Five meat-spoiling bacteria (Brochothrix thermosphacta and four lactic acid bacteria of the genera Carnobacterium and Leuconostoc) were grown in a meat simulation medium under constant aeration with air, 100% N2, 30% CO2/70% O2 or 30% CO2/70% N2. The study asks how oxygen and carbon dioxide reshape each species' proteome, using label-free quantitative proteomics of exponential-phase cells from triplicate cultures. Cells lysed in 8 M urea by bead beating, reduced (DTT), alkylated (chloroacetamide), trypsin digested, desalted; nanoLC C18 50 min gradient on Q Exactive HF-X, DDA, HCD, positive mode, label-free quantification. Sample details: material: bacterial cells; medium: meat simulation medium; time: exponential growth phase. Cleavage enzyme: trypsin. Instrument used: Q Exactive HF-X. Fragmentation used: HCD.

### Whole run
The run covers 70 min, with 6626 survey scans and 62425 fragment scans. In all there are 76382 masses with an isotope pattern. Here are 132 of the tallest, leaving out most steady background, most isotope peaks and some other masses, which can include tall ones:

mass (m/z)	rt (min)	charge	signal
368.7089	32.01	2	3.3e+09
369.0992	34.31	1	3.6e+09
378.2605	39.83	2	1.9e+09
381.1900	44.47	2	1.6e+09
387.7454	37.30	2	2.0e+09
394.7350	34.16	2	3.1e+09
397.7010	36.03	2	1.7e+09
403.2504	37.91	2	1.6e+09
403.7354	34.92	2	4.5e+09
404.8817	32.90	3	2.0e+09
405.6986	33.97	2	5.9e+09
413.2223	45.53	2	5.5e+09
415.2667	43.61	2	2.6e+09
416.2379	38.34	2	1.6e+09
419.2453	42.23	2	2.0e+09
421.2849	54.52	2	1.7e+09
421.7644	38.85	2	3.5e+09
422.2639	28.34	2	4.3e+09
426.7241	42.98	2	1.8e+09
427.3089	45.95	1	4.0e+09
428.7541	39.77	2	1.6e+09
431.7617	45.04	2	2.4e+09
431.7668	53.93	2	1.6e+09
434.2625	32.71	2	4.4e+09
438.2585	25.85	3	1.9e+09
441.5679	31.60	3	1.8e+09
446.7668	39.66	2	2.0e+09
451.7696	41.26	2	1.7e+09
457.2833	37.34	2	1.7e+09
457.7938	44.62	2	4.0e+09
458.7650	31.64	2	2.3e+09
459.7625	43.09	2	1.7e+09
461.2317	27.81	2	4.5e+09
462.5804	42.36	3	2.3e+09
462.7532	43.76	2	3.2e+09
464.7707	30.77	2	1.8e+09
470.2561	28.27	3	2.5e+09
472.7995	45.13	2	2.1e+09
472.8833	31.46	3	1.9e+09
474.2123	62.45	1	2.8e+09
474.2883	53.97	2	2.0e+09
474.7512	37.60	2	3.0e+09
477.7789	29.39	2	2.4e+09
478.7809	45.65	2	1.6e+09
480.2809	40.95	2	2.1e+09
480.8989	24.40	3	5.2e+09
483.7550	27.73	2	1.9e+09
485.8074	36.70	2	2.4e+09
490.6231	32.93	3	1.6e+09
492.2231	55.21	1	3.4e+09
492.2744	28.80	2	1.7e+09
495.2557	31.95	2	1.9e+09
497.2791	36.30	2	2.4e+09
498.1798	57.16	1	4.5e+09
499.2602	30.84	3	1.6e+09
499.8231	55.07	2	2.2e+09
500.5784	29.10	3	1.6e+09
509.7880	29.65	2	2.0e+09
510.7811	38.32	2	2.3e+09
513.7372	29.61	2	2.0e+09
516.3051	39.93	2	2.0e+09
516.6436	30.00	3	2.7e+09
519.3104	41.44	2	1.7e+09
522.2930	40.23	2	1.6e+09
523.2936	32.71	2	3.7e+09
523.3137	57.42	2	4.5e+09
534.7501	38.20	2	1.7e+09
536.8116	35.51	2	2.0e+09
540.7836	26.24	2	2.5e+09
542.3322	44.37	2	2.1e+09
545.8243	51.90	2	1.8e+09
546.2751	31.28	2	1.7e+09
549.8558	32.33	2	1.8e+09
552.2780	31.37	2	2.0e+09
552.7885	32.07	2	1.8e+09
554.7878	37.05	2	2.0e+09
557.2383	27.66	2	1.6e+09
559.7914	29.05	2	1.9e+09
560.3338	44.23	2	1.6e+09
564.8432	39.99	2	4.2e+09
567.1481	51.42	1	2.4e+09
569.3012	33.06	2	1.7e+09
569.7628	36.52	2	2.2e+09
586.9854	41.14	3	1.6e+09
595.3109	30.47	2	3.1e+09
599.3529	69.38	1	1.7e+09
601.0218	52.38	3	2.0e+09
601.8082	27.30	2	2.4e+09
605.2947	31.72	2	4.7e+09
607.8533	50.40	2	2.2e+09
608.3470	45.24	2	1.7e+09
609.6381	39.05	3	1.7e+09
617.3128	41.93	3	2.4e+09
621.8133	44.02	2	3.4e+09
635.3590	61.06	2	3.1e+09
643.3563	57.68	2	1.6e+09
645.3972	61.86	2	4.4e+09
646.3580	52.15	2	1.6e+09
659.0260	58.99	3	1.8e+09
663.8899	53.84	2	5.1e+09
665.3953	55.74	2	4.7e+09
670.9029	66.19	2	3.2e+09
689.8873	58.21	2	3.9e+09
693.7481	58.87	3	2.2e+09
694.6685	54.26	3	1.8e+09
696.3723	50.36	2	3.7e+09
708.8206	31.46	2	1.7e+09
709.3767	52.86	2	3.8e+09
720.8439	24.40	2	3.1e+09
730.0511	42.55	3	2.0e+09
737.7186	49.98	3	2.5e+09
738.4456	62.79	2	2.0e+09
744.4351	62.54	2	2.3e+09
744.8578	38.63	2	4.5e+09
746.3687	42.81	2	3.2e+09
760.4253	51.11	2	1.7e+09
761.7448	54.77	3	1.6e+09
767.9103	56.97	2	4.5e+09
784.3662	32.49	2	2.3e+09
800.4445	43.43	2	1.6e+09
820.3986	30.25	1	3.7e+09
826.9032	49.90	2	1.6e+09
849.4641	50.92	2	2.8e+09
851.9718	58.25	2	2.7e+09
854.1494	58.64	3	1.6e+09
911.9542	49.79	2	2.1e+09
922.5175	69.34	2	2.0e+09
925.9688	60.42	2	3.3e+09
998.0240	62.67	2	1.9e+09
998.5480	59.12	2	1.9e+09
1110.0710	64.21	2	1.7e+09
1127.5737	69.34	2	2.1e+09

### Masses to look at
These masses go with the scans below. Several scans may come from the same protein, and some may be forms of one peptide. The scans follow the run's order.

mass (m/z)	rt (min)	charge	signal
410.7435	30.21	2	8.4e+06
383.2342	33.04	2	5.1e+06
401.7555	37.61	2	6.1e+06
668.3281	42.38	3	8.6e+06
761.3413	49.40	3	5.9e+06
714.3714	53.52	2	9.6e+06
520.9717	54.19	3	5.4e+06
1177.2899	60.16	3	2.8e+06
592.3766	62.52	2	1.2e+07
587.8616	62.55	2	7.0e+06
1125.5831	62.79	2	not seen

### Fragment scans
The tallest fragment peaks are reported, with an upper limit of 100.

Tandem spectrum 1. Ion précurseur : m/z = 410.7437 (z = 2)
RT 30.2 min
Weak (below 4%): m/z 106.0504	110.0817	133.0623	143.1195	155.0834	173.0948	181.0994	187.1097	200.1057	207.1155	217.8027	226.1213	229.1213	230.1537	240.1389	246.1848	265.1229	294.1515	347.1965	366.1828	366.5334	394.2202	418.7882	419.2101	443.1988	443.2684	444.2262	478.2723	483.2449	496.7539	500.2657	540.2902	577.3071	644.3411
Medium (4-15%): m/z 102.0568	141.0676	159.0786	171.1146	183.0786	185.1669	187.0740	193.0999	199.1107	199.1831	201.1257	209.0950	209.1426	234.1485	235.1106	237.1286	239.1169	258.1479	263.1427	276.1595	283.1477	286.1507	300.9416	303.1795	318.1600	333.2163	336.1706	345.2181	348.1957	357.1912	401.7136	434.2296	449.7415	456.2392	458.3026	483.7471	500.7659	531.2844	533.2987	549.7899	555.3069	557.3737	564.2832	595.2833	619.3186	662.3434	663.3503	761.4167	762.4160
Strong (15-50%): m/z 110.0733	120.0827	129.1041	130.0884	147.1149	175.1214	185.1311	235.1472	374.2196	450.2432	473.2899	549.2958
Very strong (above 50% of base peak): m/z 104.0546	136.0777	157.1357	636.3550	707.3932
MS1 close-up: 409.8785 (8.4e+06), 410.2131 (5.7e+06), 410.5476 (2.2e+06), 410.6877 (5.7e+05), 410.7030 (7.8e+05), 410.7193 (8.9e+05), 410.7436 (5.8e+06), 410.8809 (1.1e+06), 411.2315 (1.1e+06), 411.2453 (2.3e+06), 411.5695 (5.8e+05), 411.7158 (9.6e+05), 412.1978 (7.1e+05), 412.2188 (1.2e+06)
Suggested sequence: IAYVAQR
Assignment confidence: 99%
Could also be: none
From: Metal ABC transporter ATP-binding protein (RAK27_11220, A0AAW9K7K1)
Peaks accounted for: 175.1214 y1 | 303.1795 y2 | 374.2196 y3 | 473.2899 y4 | 636.3550 y5 | 707.3932 y6 | 185.1311 b2 | 348.1957 b3 | 357.1912 y3-NH3 | 157.1357 a2 | 136.0777 imm Y
Probably mixed in: MPTHVEVSAEK (3+), giving 147.1149 y1 | 276.1595 y2 | 347.1965 y3 | 434.2296 y4 | 533.2987 y5 | 662.3434 y6 | 761.4167 y7

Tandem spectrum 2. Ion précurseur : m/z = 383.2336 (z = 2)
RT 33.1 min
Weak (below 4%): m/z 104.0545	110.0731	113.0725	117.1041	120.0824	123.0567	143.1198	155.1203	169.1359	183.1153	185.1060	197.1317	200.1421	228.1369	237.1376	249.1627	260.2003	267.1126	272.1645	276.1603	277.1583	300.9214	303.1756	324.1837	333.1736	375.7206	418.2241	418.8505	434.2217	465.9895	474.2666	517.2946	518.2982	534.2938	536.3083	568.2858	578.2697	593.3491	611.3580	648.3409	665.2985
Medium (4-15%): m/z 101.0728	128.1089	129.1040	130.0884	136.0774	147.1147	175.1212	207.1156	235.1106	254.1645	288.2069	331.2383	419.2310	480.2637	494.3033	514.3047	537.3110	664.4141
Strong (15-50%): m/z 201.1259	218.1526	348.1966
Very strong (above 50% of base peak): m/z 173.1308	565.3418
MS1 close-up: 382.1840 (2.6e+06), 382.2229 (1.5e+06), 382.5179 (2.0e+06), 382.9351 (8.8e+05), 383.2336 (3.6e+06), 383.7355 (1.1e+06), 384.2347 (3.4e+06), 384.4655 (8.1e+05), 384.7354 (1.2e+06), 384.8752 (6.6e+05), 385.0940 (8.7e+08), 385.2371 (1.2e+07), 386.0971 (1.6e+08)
Suggested sequence: TVAYLAK
Assignment confidence: 99%
Could also be: none
From: Cell division protein DivIB (divIB, A0AAW9KDE2)
Peaks accounted for: 147.1147 y1 | 218.1526 y2 | 331.2383 y3 | 494.3033 y4 | 565.3418 y5 | 664.4141 y6 | 201.1259 b2 | 272.1645 b3 | 129.1040 y1-H2O | 130.0884 y1-NH3 | 200.1421 y2-H2O | 183.1153 b2-H2O | 173.1308 a2 | 207.1156 int. AY-CO | 235.1106 int. AY | 249.1627 int. YL-CO | 277.1583 int. YL | 348.1966 int. AYL | 419.2310 int. AYLA | 136.0774 imm Y

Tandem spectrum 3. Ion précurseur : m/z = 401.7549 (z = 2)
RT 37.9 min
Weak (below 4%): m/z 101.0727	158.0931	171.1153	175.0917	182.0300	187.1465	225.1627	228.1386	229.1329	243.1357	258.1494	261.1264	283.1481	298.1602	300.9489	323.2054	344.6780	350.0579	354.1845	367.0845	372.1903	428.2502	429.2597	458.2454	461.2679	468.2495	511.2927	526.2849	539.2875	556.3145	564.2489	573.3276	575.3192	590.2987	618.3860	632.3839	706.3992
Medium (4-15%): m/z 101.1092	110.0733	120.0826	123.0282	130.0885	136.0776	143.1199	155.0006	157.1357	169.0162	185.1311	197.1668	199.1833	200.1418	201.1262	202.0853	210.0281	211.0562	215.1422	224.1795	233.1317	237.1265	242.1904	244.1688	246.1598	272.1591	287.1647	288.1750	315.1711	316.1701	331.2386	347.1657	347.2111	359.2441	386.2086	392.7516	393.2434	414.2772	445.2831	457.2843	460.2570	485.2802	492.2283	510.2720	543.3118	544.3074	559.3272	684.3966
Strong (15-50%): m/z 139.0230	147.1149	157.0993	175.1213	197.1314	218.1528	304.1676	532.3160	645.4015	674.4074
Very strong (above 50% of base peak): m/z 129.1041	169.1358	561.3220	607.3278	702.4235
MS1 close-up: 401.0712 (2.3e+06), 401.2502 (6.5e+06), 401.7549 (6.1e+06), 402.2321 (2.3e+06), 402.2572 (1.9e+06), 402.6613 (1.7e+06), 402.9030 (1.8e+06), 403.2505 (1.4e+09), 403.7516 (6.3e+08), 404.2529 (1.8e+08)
Suggested sequence: VGLSNLAK via the M+1 peak
Assignment confidence: 99%
Could also be: none
From: Metal ABC transporter ATP-binding protein (RAK27_11220, A0AAW9K7K1)
Peaks accounted for: 147.1149 y1 | 218.1528 y2 | 331.2386 y3 | 445.2831 y4 | 532.3160 y5 | 645.4015 y6 | 323.2054 y6^2 | 702.4235 y7 | 157.0993 b2 | 130.0885 y1-NH3 | 200.1418 y2-H2O | 201.1262 y2-NH3 | 258.1494 y5-NH3^2 | 129.1041 a2 | 242.1904 a3 | 315.1711 int. LSN | 372.1903 int. GLSN | 386.2086 int. SNLA | 101.1092 imm K

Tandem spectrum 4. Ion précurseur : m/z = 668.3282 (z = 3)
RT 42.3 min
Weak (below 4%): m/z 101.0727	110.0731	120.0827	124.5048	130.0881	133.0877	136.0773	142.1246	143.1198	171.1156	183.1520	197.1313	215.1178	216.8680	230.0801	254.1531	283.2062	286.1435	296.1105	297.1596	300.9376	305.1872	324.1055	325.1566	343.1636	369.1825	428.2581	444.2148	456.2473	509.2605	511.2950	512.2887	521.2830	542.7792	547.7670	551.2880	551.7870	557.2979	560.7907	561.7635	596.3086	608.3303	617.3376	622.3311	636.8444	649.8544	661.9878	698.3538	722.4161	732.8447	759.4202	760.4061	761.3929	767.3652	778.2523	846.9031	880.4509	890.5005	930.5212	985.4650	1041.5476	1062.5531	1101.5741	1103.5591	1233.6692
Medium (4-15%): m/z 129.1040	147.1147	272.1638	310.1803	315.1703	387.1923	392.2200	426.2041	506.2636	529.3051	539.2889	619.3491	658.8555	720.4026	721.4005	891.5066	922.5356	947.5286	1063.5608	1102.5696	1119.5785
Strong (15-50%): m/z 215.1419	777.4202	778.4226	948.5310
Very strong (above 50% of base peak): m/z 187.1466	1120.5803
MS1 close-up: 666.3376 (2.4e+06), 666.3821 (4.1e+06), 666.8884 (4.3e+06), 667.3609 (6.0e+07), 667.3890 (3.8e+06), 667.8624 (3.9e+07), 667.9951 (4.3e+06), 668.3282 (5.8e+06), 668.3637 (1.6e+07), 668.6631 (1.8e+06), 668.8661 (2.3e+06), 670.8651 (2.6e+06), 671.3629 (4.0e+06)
Suggested sequence: unassigned

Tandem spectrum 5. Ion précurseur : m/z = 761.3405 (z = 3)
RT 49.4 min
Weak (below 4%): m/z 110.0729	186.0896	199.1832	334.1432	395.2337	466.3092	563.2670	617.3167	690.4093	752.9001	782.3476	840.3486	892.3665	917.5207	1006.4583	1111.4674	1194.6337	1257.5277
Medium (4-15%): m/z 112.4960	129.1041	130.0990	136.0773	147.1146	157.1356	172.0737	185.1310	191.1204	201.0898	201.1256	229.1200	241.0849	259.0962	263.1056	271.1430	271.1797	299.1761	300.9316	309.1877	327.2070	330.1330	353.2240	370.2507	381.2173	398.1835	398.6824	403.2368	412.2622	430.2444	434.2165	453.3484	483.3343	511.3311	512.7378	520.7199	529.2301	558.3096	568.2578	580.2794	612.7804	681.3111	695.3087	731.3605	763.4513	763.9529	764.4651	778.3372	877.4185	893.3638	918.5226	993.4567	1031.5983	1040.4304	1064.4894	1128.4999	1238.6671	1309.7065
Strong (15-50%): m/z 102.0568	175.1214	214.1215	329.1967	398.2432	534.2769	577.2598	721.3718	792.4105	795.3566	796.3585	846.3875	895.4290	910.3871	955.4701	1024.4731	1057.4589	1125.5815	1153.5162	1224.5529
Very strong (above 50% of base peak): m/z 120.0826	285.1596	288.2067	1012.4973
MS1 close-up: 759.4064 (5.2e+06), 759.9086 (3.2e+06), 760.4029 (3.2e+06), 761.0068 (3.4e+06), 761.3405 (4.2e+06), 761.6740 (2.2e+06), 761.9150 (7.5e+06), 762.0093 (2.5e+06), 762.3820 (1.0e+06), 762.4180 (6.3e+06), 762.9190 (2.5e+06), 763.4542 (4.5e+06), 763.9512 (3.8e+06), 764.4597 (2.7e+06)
Suggested sequence: unidentified

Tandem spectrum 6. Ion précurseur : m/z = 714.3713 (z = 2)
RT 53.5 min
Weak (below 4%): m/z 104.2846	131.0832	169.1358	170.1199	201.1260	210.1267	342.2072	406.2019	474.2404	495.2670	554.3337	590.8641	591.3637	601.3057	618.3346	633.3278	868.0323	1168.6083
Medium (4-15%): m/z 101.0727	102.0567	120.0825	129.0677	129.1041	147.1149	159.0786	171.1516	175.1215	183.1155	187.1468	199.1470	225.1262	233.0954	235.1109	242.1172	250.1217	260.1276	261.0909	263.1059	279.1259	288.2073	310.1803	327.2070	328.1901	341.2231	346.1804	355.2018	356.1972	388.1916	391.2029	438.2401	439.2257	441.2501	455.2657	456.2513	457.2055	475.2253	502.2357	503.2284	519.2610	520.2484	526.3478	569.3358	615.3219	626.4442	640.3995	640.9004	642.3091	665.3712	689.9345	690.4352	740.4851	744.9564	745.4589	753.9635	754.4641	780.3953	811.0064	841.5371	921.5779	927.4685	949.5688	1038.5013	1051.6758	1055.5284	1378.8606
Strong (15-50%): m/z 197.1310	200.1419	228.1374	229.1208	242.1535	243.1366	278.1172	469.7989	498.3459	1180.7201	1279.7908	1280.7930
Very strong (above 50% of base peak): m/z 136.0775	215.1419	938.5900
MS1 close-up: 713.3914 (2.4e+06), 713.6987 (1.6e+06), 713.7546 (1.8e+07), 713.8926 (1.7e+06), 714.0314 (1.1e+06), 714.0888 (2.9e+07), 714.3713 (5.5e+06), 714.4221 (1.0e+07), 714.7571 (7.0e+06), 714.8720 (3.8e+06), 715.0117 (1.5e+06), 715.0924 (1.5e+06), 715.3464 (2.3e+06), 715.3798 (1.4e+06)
Suggested sequence: SATLQFDGLNSFK
Assignment confidence: 90%
Could also be: none
From: Cell division protein DivIB (divIB, A0AAW9KDE2)
Peaks accounted for: 147.1149 y1 | 495.2670 y4 | 665.3712 y6 | 780.3953 y7 | 927.4685 y8 | 1055.5284 y9 | 1168.6083 y10 | 159.0786 b2 | 260.1276 b3 | 129.1041 y1-H2O | 1038.5013 y9-NH3 | 519.2610 y9-H2O^2 | 242.1172 b3-H2O | 355.2018 b4-H2O | 131.0832 a2 | 101.0727 imm Q | 120.0825 imm F
Probably mixed in: EIYNIQVVEIPTNKPIIR (3+), giving 175.1215 y1 | 243.1366 b2 | 288.2073 y2 | 406.2019 b3 | 498.3459 y4 | 520.2484 b4 | 626.4442 y5 | 633.3278 b5 | 740.4851 y6 | 841.5371 y7 | 938.5900 y8 | 1051.6758 y9 | 1180.7201 y10 | 1279.7908 y11 | 1378.8606 y12

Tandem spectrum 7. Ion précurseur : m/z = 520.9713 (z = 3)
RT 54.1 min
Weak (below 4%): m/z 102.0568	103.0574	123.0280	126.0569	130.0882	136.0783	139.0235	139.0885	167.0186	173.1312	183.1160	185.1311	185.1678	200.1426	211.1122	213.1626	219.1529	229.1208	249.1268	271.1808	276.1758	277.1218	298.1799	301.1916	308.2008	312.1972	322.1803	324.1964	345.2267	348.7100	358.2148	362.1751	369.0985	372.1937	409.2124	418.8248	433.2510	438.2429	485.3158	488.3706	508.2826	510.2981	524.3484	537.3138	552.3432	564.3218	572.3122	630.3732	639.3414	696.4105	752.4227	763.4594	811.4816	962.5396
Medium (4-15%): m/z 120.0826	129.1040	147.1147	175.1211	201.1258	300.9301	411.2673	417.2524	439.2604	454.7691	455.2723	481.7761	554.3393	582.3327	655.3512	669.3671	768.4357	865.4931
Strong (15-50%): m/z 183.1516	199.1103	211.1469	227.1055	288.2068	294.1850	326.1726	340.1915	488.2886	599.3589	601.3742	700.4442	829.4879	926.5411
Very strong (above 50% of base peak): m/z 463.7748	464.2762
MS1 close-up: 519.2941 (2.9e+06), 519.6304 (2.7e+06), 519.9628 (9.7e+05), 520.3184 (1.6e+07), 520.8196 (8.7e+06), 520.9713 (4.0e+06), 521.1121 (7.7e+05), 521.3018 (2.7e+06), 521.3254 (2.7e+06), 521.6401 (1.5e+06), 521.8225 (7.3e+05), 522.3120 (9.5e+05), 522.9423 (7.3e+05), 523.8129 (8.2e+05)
Suggested sequence: KVSIGNPPIFVDFK
Assignment confidence: 99%
Could also be: none
From: Cell division protein DivIB (divIB, A0AAW9KDE2)
Peaks accounted for: 147.1147 y1 | 294.1850 y2 | 409.2124 y3 | 508.2826 y4 | 655.3512 y5 | 768.4357 y6 | 865.4931 y7 | 433.2510 y7^2 | 962.5396 y8 | 481.7761 y8^2 | 485.3158 b5 | 599.3589 b6 | 696.4105 b7 | 348.7100 b7^2 | 129.1040 y1-H2O | 130.0882 y1-NH3 | 276.1758 y2-H2O | 211.1469 b2-NH3 | 298.1799 b3-NH3 | 411.2673 b4-NH3 | 582.3327 b6-NH3 | 120.0826 imm F
Probably mixed in: LPEVLAELR (2+), giving 175.1211 y1 | 288.2068 y2 | 340.1915 b3 | 417.2524 y3 | 439.2604 b4 | 488.2886 y4 | 552.3432 b5 | 601.3742 y5 | 700.4442 y6 | 752.4227 b7 | 829.4879 y7 | 926.5411 y8

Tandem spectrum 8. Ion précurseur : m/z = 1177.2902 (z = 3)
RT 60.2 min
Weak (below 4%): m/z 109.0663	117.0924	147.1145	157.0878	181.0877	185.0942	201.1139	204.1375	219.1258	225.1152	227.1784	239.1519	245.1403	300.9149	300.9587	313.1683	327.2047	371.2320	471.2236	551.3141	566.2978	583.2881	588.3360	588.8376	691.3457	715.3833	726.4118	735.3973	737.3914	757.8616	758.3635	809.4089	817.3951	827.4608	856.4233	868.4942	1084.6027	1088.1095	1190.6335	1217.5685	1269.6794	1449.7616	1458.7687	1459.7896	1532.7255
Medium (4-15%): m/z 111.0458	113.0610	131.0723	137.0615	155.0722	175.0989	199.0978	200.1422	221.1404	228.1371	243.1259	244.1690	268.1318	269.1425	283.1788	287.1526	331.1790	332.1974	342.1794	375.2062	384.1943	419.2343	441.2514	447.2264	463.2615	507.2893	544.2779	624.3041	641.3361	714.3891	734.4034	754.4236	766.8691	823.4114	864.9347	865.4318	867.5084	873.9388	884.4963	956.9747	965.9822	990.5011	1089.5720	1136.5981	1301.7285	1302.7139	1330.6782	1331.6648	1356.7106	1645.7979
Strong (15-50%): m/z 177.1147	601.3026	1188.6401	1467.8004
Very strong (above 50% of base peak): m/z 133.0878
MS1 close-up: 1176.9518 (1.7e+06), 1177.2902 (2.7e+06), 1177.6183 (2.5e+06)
Suggested sequence: NINVSYFGHNALSDITTTIPTGQSIGIIGPN[Deamidated]GAGK via the M+1 peak
Assignment confidence: 90%
Could also be: none
From: Metal ABC transporter ATP-binding protein (RAK27_11220, A0AAW9K7K1)
Peaks accounted for: 147.1145 y1 | 204.1375 y2 | 332.1974 y4 | 447.2264 y5 | 544.2779 y6 | 601.3026 y7 | 714.3891 y8 | 827.4608 y9 | 884.4963 y10 | 1084.6027 y12 | 1269.6794 y14 | 1467.8004 y16 | 734.4034 y16^2 | 228.1371 b2 | 342.1794 b3 | 441.2514 b4 | 691.3457 b6 | 1217.5685 b11 | 1330.6782 b12 | 1532.7255 b14 | 766.8691 b14^2 | 1645.7979 b15 | 823.4114 b15^2 | 873.9388 b16^2 | 1449.7616 y16-H2O | 757.8616 b14-H2O^2 | 758.3635 b14-NH3^2 | 864.9347 b16-H2O^2 | 865.4318 b16-NH3^2 | 965.9822 b18-H2O^2 | 200.1422 a2 | 327.2047 int. INV | 371.2320 int. SIGI | 384.1943 int. PTGQ | 471.2236 int. PTGQS

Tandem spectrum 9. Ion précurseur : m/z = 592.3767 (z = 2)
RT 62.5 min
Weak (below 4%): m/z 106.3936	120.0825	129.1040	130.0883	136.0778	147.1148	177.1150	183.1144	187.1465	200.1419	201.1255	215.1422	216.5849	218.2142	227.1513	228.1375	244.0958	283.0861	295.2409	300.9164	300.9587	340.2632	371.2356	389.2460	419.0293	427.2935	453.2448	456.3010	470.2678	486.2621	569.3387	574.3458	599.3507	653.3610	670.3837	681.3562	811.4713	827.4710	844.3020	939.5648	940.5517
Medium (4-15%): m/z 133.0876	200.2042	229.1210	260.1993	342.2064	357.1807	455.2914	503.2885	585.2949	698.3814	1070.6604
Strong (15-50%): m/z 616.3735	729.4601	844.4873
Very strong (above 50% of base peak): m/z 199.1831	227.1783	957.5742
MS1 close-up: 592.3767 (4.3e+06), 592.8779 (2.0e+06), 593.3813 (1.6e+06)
Suggested sequence: IIIDILNELK
Assignment confidence: 99%
Could also be: none
From: Metal ABC transporter ATP-binding protein (RAK27_11220, A0AAW9K7K1)
Peaks accounted for: 147.1148 y1 | 260.1993 y2 | 389.2460 y3 | 503.2885 y4 | 616.3735 y5 | 729.4601 y6 | 844.4873 y7 | 957.5742 y8 | 1070.6604 y9 | 227.1783 b2 | 340.2632 b3 | 455.2914 b4 | 129.1040 y1-H2O | 130.0883 y1-NH3 | 371.2356 y3-H2O | 486.2621 y4-NH3 | 599.3507 y5-NH3 | 939.5648 y8-H2O | 940.5517 y8-NH3 | 199.1831 a2 | 427.2935 a4 | 200.1419 int. LN-CO | 201.1255 int. ID-CO | 228.1375 int. LN | 229.1210 int. ID | 244.0958 int. NE | 342.2064 int. IID | 357.1807 int. LNE | 470.2678 int. ILNE

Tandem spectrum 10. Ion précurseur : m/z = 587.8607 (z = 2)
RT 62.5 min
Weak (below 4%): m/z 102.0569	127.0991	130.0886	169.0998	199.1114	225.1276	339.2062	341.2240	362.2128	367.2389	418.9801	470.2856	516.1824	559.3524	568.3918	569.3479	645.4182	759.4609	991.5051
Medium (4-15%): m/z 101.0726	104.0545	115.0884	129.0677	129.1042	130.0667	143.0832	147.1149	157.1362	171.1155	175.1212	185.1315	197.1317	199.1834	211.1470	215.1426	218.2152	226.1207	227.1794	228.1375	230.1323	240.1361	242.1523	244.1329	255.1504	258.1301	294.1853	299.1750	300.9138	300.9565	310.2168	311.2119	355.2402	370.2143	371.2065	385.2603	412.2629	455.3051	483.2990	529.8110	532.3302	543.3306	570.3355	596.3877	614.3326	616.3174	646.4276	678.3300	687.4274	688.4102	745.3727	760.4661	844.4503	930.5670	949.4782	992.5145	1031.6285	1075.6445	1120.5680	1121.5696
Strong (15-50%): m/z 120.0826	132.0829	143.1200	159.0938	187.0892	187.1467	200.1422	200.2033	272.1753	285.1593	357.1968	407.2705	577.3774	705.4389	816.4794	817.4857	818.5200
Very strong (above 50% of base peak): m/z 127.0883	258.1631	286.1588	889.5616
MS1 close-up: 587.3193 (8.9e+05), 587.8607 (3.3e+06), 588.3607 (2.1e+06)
Suggested sequence: VWAIQGLLFK
Assignment confidence: 99%
Could also be: none
From: Uncharacterized protein (RAK27_04720, A0AAW9K3X7)
Peaks accounted for: 147.1149 y1 | 294.1853 y2 | 407.2705 y3 | 577.3774 y5 | 705.4389 y6 | 818.5200 y7 | 889.5616 y8 | 1075.6445 y9 | 286.1588 b2 | 357.1968 b3 | 470.2856 b4 | 129.1042 y1-H2O | 130.0886 y1-NH3 | 688.4102 y6-NH3 | 529.8110 y9-NH3^2 | 258.1631 a2 | 299.1750 int. IQG | 370.2143 int. AIQG | 412.2629 int. IQGL | 101.0726 imm Q | 120.0826 imm F | 159.0938 imm W
Probably mixed in: GLNLLQEFVMGSVSHK (3+), giving 171.1155 b2 | 285.1593 b3 | 371.2065 y3 | 614.3326 y6 | 745.3727 y7 | 844.4503 y8 | 1120.5680 y10

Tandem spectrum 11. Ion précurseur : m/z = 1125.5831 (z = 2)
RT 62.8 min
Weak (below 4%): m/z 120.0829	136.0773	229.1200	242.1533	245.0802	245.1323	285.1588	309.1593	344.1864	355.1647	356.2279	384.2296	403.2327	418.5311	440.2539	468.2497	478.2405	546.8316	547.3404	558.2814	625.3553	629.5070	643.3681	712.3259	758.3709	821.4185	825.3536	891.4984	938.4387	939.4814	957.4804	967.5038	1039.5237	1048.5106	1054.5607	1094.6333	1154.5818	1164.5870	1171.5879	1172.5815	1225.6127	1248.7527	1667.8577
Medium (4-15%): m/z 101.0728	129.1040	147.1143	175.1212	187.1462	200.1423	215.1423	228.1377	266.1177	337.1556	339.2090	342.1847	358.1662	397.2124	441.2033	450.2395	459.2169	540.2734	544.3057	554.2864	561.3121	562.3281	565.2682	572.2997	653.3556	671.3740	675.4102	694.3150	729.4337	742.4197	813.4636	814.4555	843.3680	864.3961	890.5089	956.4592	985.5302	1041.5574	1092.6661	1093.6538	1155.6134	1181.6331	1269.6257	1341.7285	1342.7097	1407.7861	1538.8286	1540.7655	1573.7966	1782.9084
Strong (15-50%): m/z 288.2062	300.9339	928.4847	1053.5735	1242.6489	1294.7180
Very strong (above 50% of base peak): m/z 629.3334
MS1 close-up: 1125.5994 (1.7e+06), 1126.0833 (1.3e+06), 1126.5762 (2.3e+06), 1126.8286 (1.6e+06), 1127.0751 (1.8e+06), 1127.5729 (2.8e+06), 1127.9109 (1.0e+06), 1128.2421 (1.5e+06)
Suggested sequence: EGPALDEMILQYSQLSTNIK
Assignment confidence: 99%
Could also be: none
From: Cell division protein DivIB (divIB, A0AAW9KDE2)
Peaks accounted for: 147.1143 y1 | 562.3281 y5 | 675.4102 y6 | 890.5089 y8 | 1053.5735 y9 | 1181.6331 y10 | 1294.7180 y11 | 1407.7861 y12 | 1538.8286 y13 | 1667.8577 y14 | 1782.9084 y15 | 355.1647 b4 | 468.2497 b5 | 712.3259 b7 | 843.3680 b8 | 956.4592 b9 | 129.1040 y1-H2O | 544.3057 y5-H2O | 1164.5870 y10-NH3 | 939.4814 y16-H2O^2 | 266.1177 b3-H2O | 337.1556 b4-H2O | 450.2395 b5-H2O | 565.2682 b6-H2O | 694.3150 b7-H2O | 825.3536 b8-H2O | 938.4387 b9-H2O | 440.2539 a5 | 339.2090 int. GPAL | 358.1662 int. LDE | 397.2124 int. PALD | 101.0728 imm Q | 136.0773 imm Y

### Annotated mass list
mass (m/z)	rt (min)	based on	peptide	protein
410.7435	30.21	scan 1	IAYVAQR	Metal ABC transporter ATP-binding protein (A0AAW9K7K1)
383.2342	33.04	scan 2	TVAYLAK	divIB
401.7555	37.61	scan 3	VGLSNLAK via the M+1 peak	Metal ABC transporter ATP-binding protein (A0AAW9K7K1)
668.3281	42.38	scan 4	no label	-
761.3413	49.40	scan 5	no label	-
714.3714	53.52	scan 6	SATLQFDGLNSFK	divIB
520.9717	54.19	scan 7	KVSIGNPPIFVDFK	divIB
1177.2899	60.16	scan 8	NINVSYFGHNALSDITTTIPTGQSIGIIGPN[Deamidated]GAGK via the M+1 peak	Metal ABC transporter ATP-binding protein (A0AAW9K7K1)
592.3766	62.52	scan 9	IIIDILNELK	Metal ABC transporter ATP-binding protein (A0AAW9K7K1)
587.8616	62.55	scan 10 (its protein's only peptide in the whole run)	VWAIQGLLFK	Uncharacterized protein (A0AAW9K3X7) (rests on one peptide)
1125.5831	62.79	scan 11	EGPALDEMILQYSQLSTNIK	divIB

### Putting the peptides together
- Scans 1, 3, 8 and 9: 4 peptides of Metal ABC transporter ATP-binding protein (RAK27_11220, A0AAW9K7K1). These scans cover residues 6-40, 72-78, 122-129 and 172-181 of its 244 residues.
- Scans 2, 6, 7 and 11: 4 peptides of Cell division protein DivIB (divIB, A0AAW9KDE2). These scans cover residues 152-164, 172-178 and 197-230 of its 302 residues.